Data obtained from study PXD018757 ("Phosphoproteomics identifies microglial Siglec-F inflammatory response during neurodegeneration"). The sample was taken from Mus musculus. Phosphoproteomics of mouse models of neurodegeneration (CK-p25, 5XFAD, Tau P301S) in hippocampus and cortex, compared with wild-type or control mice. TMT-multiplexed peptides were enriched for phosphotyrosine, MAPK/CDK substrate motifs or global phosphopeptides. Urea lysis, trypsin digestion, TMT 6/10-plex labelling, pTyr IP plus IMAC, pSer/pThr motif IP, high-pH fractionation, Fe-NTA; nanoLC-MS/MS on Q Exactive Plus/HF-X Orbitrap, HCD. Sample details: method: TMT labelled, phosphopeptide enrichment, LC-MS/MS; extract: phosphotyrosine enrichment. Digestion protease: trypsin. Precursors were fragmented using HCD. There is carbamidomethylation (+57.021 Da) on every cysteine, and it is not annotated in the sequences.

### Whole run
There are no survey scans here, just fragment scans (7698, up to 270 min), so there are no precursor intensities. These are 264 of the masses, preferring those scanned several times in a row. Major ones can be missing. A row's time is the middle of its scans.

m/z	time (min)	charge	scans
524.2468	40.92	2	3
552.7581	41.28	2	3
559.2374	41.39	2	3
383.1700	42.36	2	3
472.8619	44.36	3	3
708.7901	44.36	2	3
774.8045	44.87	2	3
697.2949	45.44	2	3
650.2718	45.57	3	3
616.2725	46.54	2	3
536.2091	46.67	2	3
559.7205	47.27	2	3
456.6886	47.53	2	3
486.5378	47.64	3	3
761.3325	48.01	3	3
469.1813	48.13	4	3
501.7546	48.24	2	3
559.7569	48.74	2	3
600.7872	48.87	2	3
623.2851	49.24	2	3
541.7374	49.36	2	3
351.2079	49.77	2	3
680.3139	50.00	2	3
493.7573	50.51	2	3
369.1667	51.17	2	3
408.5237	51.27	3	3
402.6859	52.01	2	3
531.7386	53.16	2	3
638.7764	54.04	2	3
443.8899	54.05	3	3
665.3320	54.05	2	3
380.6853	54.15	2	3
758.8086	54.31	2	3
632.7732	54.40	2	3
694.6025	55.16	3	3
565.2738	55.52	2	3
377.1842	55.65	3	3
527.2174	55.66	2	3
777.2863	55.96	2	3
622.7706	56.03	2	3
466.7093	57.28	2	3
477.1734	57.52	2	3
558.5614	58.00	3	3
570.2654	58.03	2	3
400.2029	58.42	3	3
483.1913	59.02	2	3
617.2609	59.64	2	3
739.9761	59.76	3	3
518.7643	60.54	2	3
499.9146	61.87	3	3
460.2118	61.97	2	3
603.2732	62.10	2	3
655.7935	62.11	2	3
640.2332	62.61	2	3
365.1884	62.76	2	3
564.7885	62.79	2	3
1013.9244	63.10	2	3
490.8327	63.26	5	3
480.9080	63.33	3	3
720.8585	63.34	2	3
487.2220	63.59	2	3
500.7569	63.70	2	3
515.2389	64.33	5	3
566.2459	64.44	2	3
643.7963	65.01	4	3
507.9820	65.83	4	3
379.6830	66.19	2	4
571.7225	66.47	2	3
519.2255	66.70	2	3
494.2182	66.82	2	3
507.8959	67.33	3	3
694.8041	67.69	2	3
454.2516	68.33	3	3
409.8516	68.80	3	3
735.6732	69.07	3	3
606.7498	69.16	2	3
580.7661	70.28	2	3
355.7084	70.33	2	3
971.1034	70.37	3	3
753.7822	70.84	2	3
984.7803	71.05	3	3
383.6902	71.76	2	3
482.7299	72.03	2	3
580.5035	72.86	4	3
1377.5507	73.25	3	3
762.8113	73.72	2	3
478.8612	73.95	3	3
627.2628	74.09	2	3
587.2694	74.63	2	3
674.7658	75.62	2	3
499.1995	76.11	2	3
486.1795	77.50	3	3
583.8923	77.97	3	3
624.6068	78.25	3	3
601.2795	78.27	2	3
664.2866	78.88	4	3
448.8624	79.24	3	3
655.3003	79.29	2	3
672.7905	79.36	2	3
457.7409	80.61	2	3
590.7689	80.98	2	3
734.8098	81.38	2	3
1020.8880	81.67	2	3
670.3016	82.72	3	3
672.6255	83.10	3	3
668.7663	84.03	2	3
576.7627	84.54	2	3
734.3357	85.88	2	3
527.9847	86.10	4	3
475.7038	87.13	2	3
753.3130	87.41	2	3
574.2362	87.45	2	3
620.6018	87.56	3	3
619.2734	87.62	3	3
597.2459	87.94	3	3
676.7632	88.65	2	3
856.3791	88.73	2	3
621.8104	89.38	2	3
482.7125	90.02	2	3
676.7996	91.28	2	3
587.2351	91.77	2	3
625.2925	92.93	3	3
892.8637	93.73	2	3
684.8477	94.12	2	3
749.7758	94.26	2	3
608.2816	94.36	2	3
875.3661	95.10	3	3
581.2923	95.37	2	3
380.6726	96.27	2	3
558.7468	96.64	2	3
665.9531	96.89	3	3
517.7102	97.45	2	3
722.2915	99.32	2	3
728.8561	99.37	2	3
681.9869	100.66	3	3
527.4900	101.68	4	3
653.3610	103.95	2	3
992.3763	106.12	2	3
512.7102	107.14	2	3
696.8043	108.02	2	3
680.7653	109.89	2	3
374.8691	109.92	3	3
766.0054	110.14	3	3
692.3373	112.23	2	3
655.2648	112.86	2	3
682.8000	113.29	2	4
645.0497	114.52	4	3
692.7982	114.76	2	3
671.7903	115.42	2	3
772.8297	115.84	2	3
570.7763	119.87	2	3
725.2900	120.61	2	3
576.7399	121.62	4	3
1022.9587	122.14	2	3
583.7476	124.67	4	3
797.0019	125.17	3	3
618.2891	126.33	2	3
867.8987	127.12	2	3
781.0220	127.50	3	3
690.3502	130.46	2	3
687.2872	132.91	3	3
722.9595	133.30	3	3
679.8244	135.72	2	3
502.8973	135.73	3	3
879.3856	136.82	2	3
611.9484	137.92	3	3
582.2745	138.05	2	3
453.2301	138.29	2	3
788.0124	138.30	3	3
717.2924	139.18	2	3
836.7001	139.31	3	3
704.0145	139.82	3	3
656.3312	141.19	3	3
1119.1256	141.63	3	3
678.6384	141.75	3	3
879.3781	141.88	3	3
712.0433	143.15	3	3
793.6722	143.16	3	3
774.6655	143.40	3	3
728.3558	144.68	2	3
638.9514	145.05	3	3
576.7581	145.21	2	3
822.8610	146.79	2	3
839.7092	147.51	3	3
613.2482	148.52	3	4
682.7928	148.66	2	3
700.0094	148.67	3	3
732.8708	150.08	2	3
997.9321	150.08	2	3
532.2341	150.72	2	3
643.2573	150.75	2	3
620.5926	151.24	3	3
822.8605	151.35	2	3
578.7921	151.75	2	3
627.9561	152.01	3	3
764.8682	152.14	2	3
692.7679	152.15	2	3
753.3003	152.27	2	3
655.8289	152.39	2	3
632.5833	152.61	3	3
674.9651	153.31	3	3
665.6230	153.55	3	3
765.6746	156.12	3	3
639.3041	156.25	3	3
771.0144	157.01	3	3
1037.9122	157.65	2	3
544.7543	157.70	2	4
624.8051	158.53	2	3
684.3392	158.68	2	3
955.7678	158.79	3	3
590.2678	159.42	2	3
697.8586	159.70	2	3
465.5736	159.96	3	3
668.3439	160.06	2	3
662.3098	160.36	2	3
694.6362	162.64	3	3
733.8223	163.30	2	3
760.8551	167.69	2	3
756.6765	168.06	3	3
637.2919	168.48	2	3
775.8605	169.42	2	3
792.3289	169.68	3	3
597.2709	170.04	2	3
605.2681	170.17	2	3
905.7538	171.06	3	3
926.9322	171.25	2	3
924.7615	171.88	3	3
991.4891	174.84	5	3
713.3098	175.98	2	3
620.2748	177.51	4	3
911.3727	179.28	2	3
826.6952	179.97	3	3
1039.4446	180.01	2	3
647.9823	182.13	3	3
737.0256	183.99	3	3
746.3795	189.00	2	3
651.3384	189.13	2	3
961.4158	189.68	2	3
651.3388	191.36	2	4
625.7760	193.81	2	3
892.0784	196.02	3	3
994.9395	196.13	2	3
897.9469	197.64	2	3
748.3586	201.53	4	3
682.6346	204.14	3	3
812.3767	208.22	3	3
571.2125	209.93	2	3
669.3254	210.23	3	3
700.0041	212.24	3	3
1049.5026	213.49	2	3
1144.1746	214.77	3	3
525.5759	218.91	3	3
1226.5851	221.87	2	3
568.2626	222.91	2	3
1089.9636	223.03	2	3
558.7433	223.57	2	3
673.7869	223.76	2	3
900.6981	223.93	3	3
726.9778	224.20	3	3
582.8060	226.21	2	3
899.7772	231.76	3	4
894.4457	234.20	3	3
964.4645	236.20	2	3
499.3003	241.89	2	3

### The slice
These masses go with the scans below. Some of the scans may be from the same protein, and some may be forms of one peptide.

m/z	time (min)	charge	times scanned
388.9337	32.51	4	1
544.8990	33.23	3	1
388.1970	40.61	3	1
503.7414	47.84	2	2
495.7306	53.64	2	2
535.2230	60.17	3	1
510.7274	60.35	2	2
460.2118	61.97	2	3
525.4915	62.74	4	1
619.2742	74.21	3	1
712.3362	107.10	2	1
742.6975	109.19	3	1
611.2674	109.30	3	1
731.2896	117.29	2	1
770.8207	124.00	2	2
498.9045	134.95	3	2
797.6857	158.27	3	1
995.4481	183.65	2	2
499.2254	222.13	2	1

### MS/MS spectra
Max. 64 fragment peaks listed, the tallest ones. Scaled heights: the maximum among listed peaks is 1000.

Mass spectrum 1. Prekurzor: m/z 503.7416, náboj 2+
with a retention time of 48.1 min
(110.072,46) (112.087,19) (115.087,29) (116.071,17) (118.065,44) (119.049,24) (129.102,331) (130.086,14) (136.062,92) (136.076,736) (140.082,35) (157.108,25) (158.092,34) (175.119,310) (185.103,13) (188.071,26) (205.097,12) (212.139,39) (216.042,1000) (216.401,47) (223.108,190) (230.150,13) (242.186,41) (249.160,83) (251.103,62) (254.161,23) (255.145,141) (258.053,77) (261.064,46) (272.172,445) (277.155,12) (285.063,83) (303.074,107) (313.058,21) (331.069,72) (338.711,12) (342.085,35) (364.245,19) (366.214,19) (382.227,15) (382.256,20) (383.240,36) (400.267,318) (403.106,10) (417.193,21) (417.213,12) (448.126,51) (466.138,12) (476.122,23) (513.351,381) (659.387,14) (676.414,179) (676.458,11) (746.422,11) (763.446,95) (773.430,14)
Labelled peaks: 175.119 = y1 | 272.172 = y2 | 400.267 = y3 | 513.351 = y4 | 676.414 = y5 | 338.711 = y5(2+) | 763.446 = y6 | 382.227 = y6(2+) | 331.069 = b2 | 157.108 = y1-H2O | 158.092 = y1-NH3 | 254.161 = y2-H2O | 255.145 = y2-NH3 | 382.256 = y3-H2O | 383.240 = y3-NH3 | 659.387 = y5-NH3 | 746.422 = y6-NH3 | 313.058 = b2-H2O | 476.122 = b3-H2O | 216.042 = a1 | 303.074 = a2 | 466.138 = a3 | 223.108 = int SY-CO | 242.186 = int LK | 249.160 = int YL-CO | 251.103 = int SY | 277.155 = int YL | 112.087 = R-NH3 immonium | 136.076 = Y immonium
Candidate: Y(+79.97)SYLKPR
How sure: very high, 99%
Source protein: ATP synthase F(0) complex subunit e, mitochondrial (Atp5me, Q06185)

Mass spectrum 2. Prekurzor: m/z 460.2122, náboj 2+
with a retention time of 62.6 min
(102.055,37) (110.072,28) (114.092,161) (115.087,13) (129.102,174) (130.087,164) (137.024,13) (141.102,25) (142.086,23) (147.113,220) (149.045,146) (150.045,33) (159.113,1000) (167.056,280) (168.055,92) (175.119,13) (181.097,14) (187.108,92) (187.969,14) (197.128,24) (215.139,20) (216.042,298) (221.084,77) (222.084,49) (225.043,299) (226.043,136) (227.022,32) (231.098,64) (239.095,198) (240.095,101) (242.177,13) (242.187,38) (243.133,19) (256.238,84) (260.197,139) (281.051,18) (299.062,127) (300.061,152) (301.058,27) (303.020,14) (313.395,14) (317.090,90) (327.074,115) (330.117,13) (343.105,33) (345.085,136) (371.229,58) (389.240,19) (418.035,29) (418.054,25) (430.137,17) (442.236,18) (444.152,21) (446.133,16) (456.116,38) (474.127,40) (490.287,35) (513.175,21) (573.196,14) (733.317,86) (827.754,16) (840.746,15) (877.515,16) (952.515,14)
Labelled peaks: 147.113 = y1 | 260.197 = y2 | 389.240 = y3 | 490.287 = y4 | 733.317 = y5 | 187.108 = b2 | 430.137 = b3 | 129.102 = y1-H2O | 130.087 = y1-NH3 | 242.187 = y2-H2O | 371.229 = y3-H2O | 513.175 = b4-H2O | 159.113 = a2 | 444.152 = int VY(+79.97)T | 456.116 = int Y(+79.97)TE-H2O | 474.127 = int Y(+79.97)TE | 573.196 = int VY(+79.97)TE | 102.055 = E immonium | 216.042 = Y(ph) immonium
Candidate: SVY(+79.97)TEIK
How sure: very high, 99%
Source protein: Sialic acid-binding Ig-like lectin 5 (Siglec5, Q920G3)

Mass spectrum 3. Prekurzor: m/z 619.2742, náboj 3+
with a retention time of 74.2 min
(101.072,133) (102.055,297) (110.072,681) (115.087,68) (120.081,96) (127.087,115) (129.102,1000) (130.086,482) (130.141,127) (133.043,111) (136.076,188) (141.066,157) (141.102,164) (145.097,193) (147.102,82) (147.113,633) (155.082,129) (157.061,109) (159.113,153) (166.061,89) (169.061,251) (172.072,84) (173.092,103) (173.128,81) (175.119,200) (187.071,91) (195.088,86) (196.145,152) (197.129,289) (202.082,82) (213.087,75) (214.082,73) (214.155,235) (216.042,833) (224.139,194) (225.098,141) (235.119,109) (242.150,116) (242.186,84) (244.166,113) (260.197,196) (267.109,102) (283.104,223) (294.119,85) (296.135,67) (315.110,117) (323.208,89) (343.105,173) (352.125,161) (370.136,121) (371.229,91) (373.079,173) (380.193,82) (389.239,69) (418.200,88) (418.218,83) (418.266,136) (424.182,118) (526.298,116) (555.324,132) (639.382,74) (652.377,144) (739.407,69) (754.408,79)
Labelled peaks: 147.113 = y1 | 260.197 = y2 | 389.239 = y3 | 526.298 = y4 | 639.382 = y5 | 754.408 = y6 | 187.071 = b2 | 129.102 = y1-H2O | 130.086 = y1-NH3 | 242.186 = y2-H2O | 371.229 = y3-H2O | 169.061 = b2-H2O | 283.104 = b3-H2O | 370.136 = b4-H2O | 102.055 = a1 | 380.193 = int LHE | 110.072 = H immonium | 136.076 = Y immonium | 216.042 = Y(ph) immonium
Candidate: EGNSVEDY(+79.97)KDLHELK
How sure: high, 90%
Close rivals: EGNS(+79.97)VEDYKDLHELK (very low, 5%)
Localization is not certain.
Source protein: SLIT and NTRK-like protein 5 (Slitrk5, Q810B7)

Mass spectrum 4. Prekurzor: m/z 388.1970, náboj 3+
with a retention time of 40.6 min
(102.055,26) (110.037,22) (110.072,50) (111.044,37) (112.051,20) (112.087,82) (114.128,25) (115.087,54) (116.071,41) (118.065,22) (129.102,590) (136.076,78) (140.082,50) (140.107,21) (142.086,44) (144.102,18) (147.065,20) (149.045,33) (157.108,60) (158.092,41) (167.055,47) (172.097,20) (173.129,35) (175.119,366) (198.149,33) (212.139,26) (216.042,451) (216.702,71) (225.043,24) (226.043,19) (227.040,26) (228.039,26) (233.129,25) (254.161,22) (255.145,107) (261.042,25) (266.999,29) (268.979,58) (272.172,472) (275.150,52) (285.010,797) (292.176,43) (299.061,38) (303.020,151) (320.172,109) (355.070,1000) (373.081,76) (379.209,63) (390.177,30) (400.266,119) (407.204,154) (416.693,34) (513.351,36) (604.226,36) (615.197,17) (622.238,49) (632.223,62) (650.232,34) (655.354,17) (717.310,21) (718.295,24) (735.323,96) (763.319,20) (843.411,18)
Relative to scan 1, the neutral mass is about 156.10 Da heavier. Recurring here: that scan's y1, y2, y3 and y4.
Labelled peaks: 175.119 = y1 | 272.172 = y2 | 400.266 = y3 | 513.351 = y4 | 843.411 = y6 | 320.172 = b2 | 407.204 = b3 | 650.232 = b4 | 763.319 = b5 | 157.108 = y1-H2O | 158.092 = y1-NH3 | 254.161 = y2-H2O | 255.145 = y2-NH3 | 390.177 = b3-NH3 | 632.223 = b4-H2O | 292.176 = a2 | 379.209 = a3 | 622.238 = a4 | 735.323 = a5 | 112.087 = R-NH3 immonium | 136.076 = Y immonium | 216.042 = Y(ph) immonium
Candidate: RYSY(+79.97)LKPR
How sure: very high, 99%
Source protein: ATP synthase F(0) complex subunit e, mitochondrial (Atp5me, Q06185)

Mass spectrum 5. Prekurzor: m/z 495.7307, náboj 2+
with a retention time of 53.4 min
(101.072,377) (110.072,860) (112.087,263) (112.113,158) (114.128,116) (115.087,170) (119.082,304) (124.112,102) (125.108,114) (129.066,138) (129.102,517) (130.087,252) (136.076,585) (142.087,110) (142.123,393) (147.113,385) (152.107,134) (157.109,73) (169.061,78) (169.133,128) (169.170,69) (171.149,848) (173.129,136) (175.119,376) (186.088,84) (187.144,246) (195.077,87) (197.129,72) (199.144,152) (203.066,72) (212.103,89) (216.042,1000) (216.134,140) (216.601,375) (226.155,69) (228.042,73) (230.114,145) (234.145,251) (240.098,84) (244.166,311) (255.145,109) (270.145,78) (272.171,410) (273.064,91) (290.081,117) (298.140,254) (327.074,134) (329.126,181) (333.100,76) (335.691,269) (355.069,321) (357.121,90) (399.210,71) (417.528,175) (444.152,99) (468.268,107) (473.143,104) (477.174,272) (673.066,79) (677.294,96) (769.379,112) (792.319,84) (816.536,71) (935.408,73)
Labelled peaks: 147.113 = y1 | 234.145 = y2 | 477.174 = y3 | 677.294 = y5 | 792.319 = y6 | 199.144 = b2 | 129.102 = y1-H2O | 130.087 = y1-NH3 | 216.134 = y2-H2O | 171.149 = a2 | 444.152 = int SLY(+79.97) | 136.076 = Y immonium | 216.042 = Y(ph) immonium
Candidate: VVDSLY(+79.97)SK
How sure: very high, 98%
Source protein: 26S proteasome non-ATPase regulatory subunit 11 (Psmd11, Q8BG32)

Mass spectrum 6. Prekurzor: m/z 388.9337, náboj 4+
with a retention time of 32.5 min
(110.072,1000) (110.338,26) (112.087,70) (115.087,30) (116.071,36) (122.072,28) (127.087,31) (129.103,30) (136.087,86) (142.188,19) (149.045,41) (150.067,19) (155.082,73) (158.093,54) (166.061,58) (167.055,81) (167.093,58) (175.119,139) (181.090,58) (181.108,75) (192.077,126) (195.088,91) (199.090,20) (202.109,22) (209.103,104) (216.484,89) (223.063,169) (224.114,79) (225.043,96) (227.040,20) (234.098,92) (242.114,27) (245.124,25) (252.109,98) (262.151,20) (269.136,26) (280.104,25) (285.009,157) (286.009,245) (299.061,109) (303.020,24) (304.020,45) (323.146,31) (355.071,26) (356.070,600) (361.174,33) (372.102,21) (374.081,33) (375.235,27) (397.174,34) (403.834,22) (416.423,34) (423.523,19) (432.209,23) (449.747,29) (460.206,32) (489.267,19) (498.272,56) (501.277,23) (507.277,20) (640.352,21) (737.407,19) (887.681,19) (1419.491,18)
Labelled peaks: 175.119 = y1 | 262.151 = y2 | 375.235 = y3 | 209.103 = b2 | 323.146 = b4 | 460.206 = b5 | 158.093 = y1-NH3 | 245.124 = y2-NH3 | 501.277 = y5-H2O | 449.747 = y9-H3PO4(2+) | 498.272 = y10-H3PO4(2+) | 181.108 = a2 | 432.209 = a5 | 252.109 = int HGG | 110.072 = H immonium | 112.087 = R-NH3 immonium
Candidate: AHGGHPGS(+79.97)PRGSLSR
How sure: low, 55%
Close rivals: AHGGHPGSPRGS(+79.97)LSR (low, 40%)
Localization is not certain.
Source protein: Proline-rich transmembrane protein 2 (Prrt2, E9PUL5)

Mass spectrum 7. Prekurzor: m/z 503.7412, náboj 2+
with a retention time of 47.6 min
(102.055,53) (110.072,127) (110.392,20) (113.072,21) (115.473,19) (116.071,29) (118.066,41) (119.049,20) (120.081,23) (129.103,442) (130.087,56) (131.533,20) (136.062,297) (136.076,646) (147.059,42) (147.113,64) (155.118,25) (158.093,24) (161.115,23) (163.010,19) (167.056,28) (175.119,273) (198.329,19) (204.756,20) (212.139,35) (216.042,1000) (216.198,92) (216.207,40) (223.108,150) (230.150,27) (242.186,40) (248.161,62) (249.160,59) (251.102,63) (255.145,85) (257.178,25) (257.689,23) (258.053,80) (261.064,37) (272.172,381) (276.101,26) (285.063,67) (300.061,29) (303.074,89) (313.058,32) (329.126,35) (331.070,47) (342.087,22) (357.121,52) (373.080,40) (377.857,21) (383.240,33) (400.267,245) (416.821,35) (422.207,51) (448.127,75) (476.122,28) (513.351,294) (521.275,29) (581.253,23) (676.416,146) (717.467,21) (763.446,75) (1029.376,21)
The same precursor as scan 1. Shared peaks include that scan's b2, y1, y2, y3, y4, y5 and y6.
Labelled peaks: 175.119 = y1 | 272.172 = y2 | 400.267 = y3 | 513.351 = y4 | 257.178 = y4(2+) | 676.416 = y5 | 763.446 = y6 | 331.070 = b2 | 158.093 = y1-NH3 | 255.145 = y2-NH3 | 383.240 = y3-NH3 | 313.058 = b2-H2O | 476.122 = b3-H2O | 216.042 = a1 | 303.074 = a2 | 223.108 = int SY-CO | 242.186 = int LK | 251.102 = int SY | 136.076 = Y immonium
Candidate: Y(+79.97)SYLKPR
How sure: very high, 99%
Source protein: ATP synthase F(0) complex subunit e, mitochondrial (Atp5me, Q06185)

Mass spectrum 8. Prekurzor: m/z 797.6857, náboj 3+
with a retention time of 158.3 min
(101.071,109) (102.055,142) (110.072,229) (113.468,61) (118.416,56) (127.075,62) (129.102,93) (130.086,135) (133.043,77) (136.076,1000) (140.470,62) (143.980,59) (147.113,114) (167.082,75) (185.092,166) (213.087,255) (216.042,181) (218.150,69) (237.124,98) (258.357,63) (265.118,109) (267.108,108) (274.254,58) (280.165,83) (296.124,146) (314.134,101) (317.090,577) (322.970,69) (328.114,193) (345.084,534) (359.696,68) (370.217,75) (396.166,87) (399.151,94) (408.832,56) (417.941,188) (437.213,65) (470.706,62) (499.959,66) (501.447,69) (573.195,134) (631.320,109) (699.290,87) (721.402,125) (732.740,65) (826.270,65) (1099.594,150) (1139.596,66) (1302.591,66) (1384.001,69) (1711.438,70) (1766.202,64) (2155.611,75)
Labelled peaks: 147.113 = y1 | 218.150 = y2 | 631.320 = y5 | 345.084 = b2 | 573.195 = b4 | 129.102 = y1-H2O | 130.086 = y1-NH3 | 317.090 = a2 | 167.082 = int PS-H2O | 185.092 = int PS | 213.087 = int DP | 237.124 = int TY-CO | 265.118 = int TY | 267.108 = int HE | 296.124 = int PDT-H2O | 314.134 = int PDT | 328.114 = int DPD | 437.213 = int AVHE | 102.055 = E immonium | 110.072 = H immonium | 136.076 = Y immonium | 216.042 = Y(ph) immonium
Candidate: TY(+79.97)IDPDTYEDPSLAVHEFAK
How sure: high, 85%
Source protein: Ephrin type-A receptor 6 (Epha6, Q62413)

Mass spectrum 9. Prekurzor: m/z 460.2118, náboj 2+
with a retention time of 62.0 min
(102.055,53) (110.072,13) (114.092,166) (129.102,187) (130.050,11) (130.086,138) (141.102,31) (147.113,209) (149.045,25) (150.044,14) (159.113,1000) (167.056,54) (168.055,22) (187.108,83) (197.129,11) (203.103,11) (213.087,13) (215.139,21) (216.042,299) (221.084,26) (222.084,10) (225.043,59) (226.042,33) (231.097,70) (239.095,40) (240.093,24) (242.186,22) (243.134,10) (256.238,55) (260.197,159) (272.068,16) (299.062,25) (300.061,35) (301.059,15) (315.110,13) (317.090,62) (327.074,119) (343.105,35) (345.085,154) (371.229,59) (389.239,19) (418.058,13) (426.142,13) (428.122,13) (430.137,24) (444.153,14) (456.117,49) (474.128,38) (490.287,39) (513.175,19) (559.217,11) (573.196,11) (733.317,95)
Same precursor as scan 2. Shared peaks include that scan's b2, b3, y1, y2, y3, y4 and y5.
Labelled peaks: 147.113 = y1 | 260.197 = y2 | 389.239 = y3 | 490.287 = y4 | 733.317 = y5 | 187.108 = b2 | 430.137 = b3 | 129.102 = y1-H2O | 130.086 = y1-NH3 | 242.186 = y2-H2O | 371.229 = y3-H2O | 513.175 = b4-H2O | 159.113 = a2 | 203.103 = int TE-CO | 213.087 = int TE-H2O | 215.139 = int EI-CO | 231.097 = int TE | 243.134 = int EI | 315.110 = int VY(+79.97)-CO | 317.090 = int Y(+79.97)T-CO | 327.074 = int Y(+79.97)T-H2O | 343.105 = int VY(+79.97) | 345.085 = int Y(+79.97)T | 426.142 = int VY(+79.97)T-H2O | 444.153 = int VY(+79.97)T | 456.117 = int Y(+79.97)TE-H2O | 474.128 = int Y(+79.97)TE | 573.196 = int VY(+79.97)TE | 102.055 = E immonium | 216.042 = Y(ph) immonium
Candidate: SVY(+79.97)TEIK
How sure: very high, 99%
Source protein: Sialic acid-binding Ig-like lectin 5 (Siglec5, Q920G3)

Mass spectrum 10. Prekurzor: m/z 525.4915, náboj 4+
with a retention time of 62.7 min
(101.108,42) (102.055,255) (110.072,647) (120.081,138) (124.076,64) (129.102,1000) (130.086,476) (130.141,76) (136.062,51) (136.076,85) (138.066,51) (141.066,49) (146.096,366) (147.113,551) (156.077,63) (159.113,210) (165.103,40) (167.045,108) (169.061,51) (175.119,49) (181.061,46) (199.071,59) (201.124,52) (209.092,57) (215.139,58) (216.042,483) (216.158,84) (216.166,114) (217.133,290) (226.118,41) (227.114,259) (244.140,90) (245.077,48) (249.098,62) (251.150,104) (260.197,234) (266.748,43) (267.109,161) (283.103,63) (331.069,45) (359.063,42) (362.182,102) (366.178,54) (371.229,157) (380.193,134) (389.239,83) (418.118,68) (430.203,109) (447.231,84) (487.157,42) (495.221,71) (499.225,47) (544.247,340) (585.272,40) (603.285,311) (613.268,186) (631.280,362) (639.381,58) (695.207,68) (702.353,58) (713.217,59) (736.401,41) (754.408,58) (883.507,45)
Against scan 3, this peptide measures about 243.14 Da heavier. Recurring here: scan 3's y1, y2, y3, y5 and y6. Shifted by that mass: scan 3's b2 to 430.203 (b4 here).
Labelled peaks: 147.113 = y1 | 260.197 = y2 | 389.239 = y3 | 639.381 = y5 | 754.408 = y6 | 244.140 = b2 | 430.203 = b4 | 544.247 = b5 | 631.280 = b6 | 129.102 = y1-H2O | 130.086 = y1-NH3 | 371.229 = y3-H2O | 736.401 = y6-H2O | 227.114 = b2-NH3 | 613.268 = b6-H2O | 603.285 = a6 | 362.182 = int LHE-H2O | 366.178 = int DLH | 380.193 = int LHE | 487.157 = int DY(+79.97)K | 495.221 = int DLHE | 101.108 = K immonium | 102.055 = E immonium | 110.072 = H immonium | 136.076 = Y immonium | 216.042 = Y(ph) immonium
Candidate: SREGNSVEDY(+79.97)KDLHELK
How sure: very high, 98%
Source protein: SLIT and NTRK-like protein 5 (Slitrk5, Q810B7)

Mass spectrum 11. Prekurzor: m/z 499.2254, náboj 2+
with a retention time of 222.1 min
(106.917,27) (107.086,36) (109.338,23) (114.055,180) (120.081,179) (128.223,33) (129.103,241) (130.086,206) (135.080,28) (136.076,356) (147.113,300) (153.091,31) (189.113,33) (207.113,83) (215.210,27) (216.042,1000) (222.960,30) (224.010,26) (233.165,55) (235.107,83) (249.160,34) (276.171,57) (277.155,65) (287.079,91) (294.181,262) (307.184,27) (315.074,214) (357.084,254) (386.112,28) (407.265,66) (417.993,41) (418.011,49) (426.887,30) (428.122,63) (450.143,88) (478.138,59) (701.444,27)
Labelled peaks: 147.113 = y1 | 294.181 = y2 | 407.265 = y3 | 114.055 = b1 | 357.084 = b2 | 428.122 = b3 | 129.103 = y1-H2O | 130.086 = y1-NH3 | 276.171 = y2-H2O | 277.155 = y2-NH3 | 207.113 = int AY-CO | 235.107 = int AY | 287.079 = int Y(+79.97)A-CO | 315.074 = int Y(+79.97)A | 478.138 = int Y(+79.97)AY | 120.081 = F immonium | 136.076 = Y immonium | 216.042 = Y(ph) immonium
Candidate: (+42.01)-AY(+79.97)AYLFK
How sure: very high, 99%
Source protein: Ras-related protein Rab-2A (Rab2a, P53994)

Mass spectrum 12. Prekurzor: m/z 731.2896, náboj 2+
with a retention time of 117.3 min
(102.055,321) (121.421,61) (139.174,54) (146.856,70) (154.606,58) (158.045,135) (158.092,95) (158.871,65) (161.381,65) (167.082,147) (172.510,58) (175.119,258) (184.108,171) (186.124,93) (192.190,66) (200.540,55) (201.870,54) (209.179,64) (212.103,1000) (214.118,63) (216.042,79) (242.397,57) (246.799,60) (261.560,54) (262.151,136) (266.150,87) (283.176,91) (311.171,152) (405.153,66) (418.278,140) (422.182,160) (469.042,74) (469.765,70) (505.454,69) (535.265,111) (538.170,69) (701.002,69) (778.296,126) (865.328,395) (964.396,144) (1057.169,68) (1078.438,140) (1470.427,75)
Labelled peaks: none
Candidate: no confident match

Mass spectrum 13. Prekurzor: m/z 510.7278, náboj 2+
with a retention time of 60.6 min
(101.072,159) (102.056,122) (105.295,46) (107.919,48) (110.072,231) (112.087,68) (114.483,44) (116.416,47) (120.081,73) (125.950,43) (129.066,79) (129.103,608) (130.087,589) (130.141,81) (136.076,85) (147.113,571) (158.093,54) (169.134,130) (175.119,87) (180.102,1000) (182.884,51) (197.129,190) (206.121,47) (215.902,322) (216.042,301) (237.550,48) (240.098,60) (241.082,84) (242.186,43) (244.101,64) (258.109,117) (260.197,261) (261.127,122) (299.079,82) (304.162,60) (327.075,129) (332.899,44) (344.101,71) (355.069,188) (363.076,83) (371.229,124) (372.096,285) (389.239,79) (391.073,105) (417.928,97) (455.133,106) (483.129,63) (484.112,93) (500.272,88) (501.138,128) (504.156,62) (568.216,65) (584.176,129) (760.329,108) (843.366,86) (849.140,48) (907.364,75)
Labelled peaks: 147.113 = y1 | 260.197 = y2 | 389.239 = y3 | 760.329 = y5 | 907.364 = y6 | 261.127 = b2 | 504.156 = b3 | 129.103 = y1-H2O | 130.087 = y1-NH3 | 242.186 = y2-H2O | 371.229 = y3-H2O | 500.272 = y4-NH3 | 843.366 = y6-CH4SO | 197.129 = b2-CH4SO | 568.216 = b4-CH4SO | 483.129 = int Y(+79.97)QE-H2O | 501.138 = int Y(+79.97)QE | 101.072 = Q immonium | 102.056 = E immonium | 136.076 = Y immonium | 216.042 = Y(ph) immonium
Candidate: LM(+15.99)Y(+79.97)QELK
How sure: very high, 99%
Source protein: 5'-3' exonuclease PLD3 (Pld3, O35405)

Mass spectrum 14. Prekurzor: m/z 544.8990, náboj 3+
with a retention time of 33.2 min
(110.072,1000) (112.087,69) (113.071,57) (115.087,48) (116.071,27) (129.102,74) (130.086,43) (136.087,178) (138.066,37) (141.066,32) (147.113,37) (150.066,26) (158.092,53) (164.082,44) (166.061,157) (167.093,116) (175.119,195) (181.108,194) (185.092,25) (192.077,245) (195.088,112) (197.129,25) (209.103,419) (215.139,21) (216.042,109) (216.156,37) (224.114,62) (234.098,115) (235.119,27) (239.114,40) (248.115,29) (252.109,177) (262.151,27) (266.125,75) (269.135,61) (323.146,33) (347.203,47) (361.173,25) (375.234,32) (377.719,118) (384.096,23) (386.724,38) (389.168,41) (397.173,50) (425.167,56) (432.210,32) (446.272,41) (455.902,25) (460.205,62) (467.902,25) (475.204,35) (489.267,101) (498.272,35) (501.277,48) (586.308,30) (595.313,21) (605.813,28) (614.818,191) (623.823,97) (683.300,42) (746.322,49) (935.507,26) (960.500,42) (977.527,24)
Labelled peaks: 175.119 = y1 | 262.151 = y2 | 375.234 = y3 | 209.103 = b2 | 266.125 = b3 | 323.146 = b4 | 460.205 = b5 | 158.092 = y1-NH3 | 501.277 = y5-H3PO4 | 377.719 = y7-H3PO4(2+) | 248.115 = b3-H2O | 683.300 = b8-H3PO4 | 181.108 = a2 | 432.210 = a5 | 167.093 = int HG-CO | 195.088 = int HG | 235.119 = int HP | 252.109 = int HGG | 389.168 = int HGGH | 110.072 = H immonium | 112.087 = R-NH3 immonium
Candidate: AHGGHPGS(+79.97)PRGS(+79.97)LSR
How sure: very high, 98%
Source protein: Proline-rich transmembrane protein 2 (Prrt2, E9PUL5)

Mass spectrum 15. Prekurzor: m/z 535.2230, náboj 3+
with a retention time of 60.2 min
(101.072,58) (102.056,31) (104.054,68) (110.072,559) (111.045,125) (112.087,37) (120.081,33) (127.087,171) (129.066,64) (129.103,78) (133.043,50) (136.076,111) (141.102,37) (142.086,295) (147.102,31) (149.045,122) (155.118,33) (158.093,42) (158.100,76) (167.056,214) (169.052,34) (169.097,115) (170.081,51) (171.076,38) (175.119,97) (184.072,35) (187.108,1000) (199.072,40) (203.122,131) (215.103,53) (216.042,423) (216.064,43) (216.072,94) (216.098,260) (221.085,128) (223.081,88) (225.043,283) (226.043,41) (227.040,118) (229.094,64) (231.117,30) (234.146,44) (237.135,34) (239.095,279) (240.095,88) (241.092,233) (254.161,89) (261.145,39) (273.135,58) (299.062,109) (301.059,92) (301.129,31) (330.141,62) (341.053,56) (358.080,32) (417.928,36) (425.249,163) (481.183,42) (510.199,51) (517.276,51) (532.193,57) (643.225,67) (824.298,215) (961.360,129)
Labelled peaks: 175.119 = y1 | 532.193 = y3 | 824.298 = y5 | 961.360 = y6 | 481.183 = y6(2+) | 215.103 = b2 | 158.093 = y1-NH3 | 643.225 = y4-H2O | 187.108 = a2 | 330.141 = int TNN | 102.056 = E immonium | 110.072 = H immonium | 112.087 = R-NH3 immonium | 136.076 = Y immonium | 216.042 = Y(ph) immonium
Candidate: DVTNNVHYENY(+79.97)R
How sure: high, 90%
Source protein: Septin-7 (Septin7, O55131)

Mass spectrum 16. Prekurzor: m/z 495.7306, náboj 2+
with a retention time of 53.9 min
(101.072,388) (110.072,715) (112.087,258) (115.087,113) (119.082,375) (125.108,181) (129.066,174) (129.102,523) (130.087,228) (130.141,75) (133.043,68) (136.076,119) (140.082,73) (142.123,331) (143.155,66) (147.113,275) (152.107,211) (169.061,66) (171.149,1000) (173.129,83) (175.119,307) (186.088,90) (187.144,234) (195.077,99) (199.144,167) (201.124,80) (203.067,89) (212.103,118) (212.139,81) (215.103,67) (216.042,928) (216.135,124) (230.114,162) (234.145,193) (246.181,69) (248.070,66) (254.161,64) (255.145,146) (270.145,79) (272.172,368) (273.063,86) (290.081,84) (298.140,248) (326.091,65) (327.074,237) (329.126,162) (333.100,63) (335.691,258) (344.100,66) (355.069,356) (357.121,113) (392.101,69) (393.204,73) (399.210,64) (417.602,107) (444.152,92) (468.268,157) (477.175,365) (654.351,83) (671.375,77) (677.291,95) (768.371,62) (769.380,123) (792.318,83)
The same precursor as scan 5. The peaks in common include that scan's b2, y1, y2, y3, y5 and y6.
Labelled peaks: 147.113 = y1 | 234.145 = y2 | 477.175 = y3 | 677.291 = y5 | 792.318 = y6 | 199.144 = b2 | 129.102 = y1-H2O | 130.087 = y1-NH3 | 216.135 = y2-H2O | 171.149 = a2 | 444.152 = int SLY(+79.97) | 136.076 = Y immonium | 216.042 = Y(ph) immonium
Candidate: VVDSLY(+79.97)SK
How sure: very high, 99%
Source protein: 26S proteasome non-ATPase regulatory subunit 11 (Psmd11, Q8BG32)

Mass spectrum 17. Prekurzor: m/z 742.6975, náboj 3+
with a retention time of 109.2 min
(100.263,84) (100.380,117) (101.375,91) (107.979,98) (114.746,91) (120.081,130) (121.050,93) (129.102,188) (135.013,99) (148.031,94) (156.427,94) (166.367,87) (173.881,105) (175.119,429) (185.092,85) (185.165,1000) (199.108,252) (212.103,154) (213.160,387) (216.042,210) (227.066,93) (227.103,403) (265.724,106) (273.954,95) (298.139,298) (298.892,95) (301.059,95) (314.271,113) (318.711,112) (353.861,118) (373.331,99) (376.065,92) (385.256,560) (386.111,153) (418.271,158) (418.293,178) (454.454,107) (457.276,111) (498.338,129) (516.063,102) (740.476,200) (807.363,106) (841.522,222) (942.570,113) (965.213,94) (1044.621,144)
Labelled peaks: 175.119 = y1 | 385.256 = y3 | 498.338 = y4 | 740.476 = y7 | 841.522 = y8 | 942.570 = y9 | 213.160 = b2 | 185.165 = a2 | 298.139 = int PEA | 386.111 = int AAY(+79.97) | 216.042 = Y(ph) immonium
Candidate: VLEDDPEAAY(+79.97)TTTGGKIPIR
How sure: low, 60%
Close rivals: VLEDDPEAAYT(+79.97)TTGGKIPIR (very low, 25%)
Localization is not certain.
Source protein: Ephrin type-A receptor 6 (Epha6, Q62413)

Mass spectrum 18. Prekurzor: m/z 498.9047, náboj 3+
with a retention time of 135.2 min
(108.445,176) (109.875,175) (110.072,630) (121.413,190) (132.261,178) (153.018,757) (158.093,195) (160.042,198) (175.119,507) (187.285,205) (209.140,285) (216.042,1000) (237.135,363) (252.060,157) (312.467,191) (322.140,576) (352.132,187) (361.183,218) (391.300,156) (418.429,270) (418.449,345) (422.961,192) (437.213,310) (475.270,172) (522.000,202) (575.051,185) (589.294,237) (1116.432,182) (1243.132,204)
Labelled peaks: 175.119 = y1 | 361.183 = y3 | 589.294 = y5 | 237.135 = b2 | 437.213 = b4 | 158.093 = y1-NH3 | 209.140 = a2 | 110.072 = H immonium | 216.042 = Y(ph) immonium
Candidate: HVEAIY(+79.97)IDIADR
How sure: high, 85%
Source protein: Phosphatidylinositol transfer protein alpha isoform (Pitpna, P53810)

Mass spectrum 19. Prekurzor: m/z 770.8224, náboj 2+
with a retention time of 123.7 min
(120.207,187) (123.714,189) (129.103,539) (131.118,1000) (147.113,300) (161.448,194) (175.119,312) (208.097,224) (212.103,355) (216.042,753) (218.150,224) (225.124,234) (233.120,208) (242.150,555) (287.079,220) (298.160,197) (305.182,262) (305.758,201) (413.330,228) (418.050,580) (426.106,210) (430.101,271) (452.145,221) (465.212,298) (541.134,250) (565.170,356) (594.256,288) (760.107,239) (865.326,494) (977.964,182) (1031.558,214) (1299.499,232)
Labelled peaks: 147.113 = y1 | 218.150 = y2 | 305.182 = y3 | 465.212 = y4 | 594.256 = y5 | 1299.499 = y10 | 242.150 = b2 | 129.103 = y1-H2O | 225.124 = b2-NH3 | 216.042 = Y(ph) immonium
Candidate: IQAYDY(+79.97)LECSAK
How sure: low, 50%
Close rivals: IQAY(+79.97)DYLECSAK (low, 45%)
Localization is not certain.
Source protein: Rho-related GTP-binding protein RhoB (Rhob, P62746)

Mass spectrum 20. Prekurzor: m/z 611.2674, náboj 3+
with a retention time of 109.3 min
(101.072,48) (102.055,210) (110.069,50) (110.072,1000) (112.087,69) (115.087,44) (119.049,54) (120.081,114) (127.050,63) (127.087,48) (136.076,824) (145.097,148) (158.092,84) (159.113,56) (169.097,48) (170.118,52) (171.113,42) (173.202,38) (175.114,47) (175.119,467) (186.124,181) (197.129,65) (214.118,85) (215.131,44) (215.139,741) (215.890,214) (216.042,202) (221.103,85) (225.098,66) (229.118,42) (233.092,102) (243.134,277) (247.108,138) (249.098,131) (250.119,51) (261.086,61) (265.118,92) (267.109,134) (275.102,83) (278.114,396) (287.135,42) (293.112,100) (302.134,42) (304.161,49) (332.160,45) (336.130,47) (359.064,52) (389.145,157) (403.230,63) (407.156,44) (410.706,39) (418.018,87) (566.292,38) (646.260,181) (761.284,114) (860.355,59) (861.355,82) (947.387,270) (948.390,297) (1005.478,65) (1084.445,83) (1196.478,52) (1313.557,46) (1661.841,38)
Labelled peaks: 175.119 = y1 | 304.161 = y2 | 403.230 = y3 | 646.260 = y4 | 761.284 = y5 | 860.355 = y6 | 947.387 = y7 | 1084.445 = y8 | 243.134 = b2 | 158.092 = y1-NH3 | 287.135 = y2-NH3 | 215.139 = a2 | 186.124 = int NV-CO | 214.118 = int NV | 225.098 = int HS | 229.118 = int VE | 249.098 = int EH-H2O | 250.119 = int YN-CO | 265.118 = int EY-CO | 267.109 = int EH | 275.102 = int EY-H2O | 278.114 = int YN | 293.112 = int EY | 302.134 = int SVD | 359.064 = int DY(+79.97) | 389.145 = int EYN-H2O | 407.156 = int EYN | 102.055 = E immonium | 110.072 = H immonium | 112.087 = R-NH3 immonium | 136.076 = Y immonium | 216.042 = Y(ph) immonium | 948.390 = y7+i
Candidate: IEYNVEHSVDY(+79.97)VER
How sure: very high, 99%
Source protein: Syntaxin-1B (Stx1b, P61264)

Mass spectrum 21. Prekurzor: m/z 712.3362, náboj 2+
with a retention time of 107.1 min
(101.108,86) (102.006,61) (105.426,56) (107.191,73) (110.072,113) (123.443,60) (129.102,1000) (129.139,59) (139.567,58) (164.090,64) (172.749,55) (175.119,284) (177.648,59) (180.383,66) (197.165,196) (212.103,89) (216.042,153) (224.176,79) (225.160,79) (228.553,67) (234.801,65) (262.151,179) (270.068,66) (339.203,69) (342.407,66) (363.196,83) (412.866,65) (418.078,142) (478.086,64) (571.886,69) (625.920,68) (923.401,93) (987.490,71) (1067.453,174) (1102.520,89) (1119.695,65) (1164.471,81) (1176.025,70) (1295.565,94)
Labelled peaks: 175.119 = y1 | 262.151 = y2 | 363.196 = y3 | 923.401 = y7 | 1067.453 = y9 | 1295.565 = y11 | 1164.471 = y10-H2O | 224.176 = b2-H2O | 225.160 = b2-NH3 | 339.203 = b3-H2O | 101.108 = a1 | 216.042 = Y(ph) immonium
Candidate: KLDSGGFY(+79.97)ITSR
How sure: very high, 99%
Source protein: Proto-oncogene tyrosine-protein kinase Src (Src, P05480)

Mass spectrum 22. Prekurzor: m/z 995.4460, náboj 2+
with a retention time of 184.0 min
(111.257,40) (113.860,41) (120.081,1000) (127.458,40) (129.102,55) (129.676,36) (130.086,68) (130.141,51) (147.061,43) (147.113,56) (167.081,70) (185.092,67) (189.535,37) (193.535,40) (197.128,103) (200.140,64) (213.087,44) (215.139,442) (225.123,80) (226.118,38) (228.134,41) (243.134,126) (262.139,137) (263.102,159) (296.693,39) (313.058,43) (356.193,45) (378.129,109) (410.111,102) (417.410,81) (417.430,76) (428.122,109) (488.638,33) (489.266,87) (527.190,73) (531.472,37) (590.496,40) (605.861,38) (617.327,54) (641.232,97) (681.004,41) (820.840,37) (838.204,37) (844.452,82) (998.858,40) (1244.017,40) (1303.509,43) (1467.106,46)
Labelled peaks: 147.113 = y1 | 262.139 = y2 | 489.266 = y4 | 617.327 = y5 | 844.452 = y7 | 243.134 = b2 | 129.102 = y1-H2O | 130.086 = y1-NH3 | 225.123 = b2-H2O | 215.139 = a2 | 167.081 = int PS-H2O | 185.092 = int PS | 200.140 = int NI-CO | 213.087 = int DP | 228.134 = int NI | 263.102 = int FD | 356.193 = int NIQ | 378.129 = int FDD | 410.111 = int PSY(+79.97)-H2O | 428.122 = int PSY(+79.97) | 527.190 = int PSY(+79.97)V | 641.232 = int PSY(+79.97)VN | 120.081 = F immonium
Candidate: ELFDDPSY(+79.97)VNIQNLDK
How sure: moderate, 75%
Close rivals: ELFDDPS(+79.97)YVNIQNLDK (very low, 15%)
Localization is not certain.
Source protein: SHC-transforming protein 1 (Shc1, P98083)

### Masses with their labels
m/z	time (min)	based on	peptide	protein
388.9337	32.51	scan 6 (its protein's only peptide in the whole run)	AHGGHPGS(+79.97)PRGSLSR (site uncertain)	Prrt2 (rests on one peptide)
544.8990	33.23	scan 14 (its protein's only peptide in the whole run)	AHGGHPGS(+79.97)PRGS(+79.97)LSR	Prrt2 (rests on one peptide)
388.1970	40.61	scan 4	RYSY(+79.97)LKPR	Atp5me
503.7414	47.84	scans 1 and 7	Y(+79.97)SYLKPR	Atp5me
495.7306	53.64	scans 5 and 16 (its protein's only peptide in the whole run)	VVDSLY(+79.97)SK	Psmd11 (rests on one peptide)
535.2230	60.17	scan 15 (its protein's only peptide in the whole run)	DVTNNVHYENY(+79.97)R	Septin7 (rests on one peptide)
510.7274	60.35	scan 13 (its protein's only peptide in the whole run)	LM(+15.99)Y(+79.97)QELK	Pld3 (rests on one peptide)
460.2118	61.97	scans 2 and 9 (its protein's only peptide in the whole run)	SVY(+79.97)TEIK	Siglec5 (rests on one peptide)
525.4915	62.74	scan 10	SREGNSVEDY(+79.97)KDLHELK	Slitrk5
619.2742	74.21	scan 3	EGNSVEDY(+79.97)KDLHELK (site uncertain)	Slitrk5
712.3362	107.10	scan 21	KLDSGGFY(+79.97)ITSR	Src
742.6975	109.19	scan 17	VLEDDPEAAY(+79.97)TTTGGKIPIR (site uncertain)	Epha6
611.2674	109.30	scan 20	IEYNVEHSVDY(+79.97)VER	Stx1b
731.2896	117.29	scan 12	unknown	-
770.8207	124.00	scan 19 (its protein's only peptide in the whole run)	IQAYDY(+79.97)LECSAK (site uncertain)	Rhob (rests on one peptide)
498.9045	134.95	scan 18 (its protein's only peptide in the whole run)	HVEAIY(+79.97)IDIADR	Pitpna (rests on one peptide)
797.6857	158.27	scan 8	TY(+79.97)IDPDTYEDPSLAVHEFAK	Epha6
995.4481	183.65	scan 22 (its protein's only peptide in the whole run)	ELFDDPSY(+79.97)VNIQNLDK (site uncertain)	Shc1 (rests on one peptide)
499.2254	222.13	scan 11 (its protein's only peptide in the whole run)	(+42.01)-AY(+79.97)AYLFK	Rab2a (rests on one peptide)

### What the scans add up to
- Scans 1, 4 and 7: 2 peptides of ATP synthase F(0) complex subunit e, mitochondrial (Atp5me, Q06185). These scans cover residues 29-36 of its 71 residues.
- Scans 3 and 10: 2 peptides of SLIT and NTRK-like protein 5 (Slitrk5, Q810B7). These scans cover residues 768-784 of its 957 residues.
- Scans 8 and 17: 2 peptides of Ephrin type-A receptor 6 (Epha6, Q62413). These scans cover residues 604-623 and 821-840 of its 1035 residues.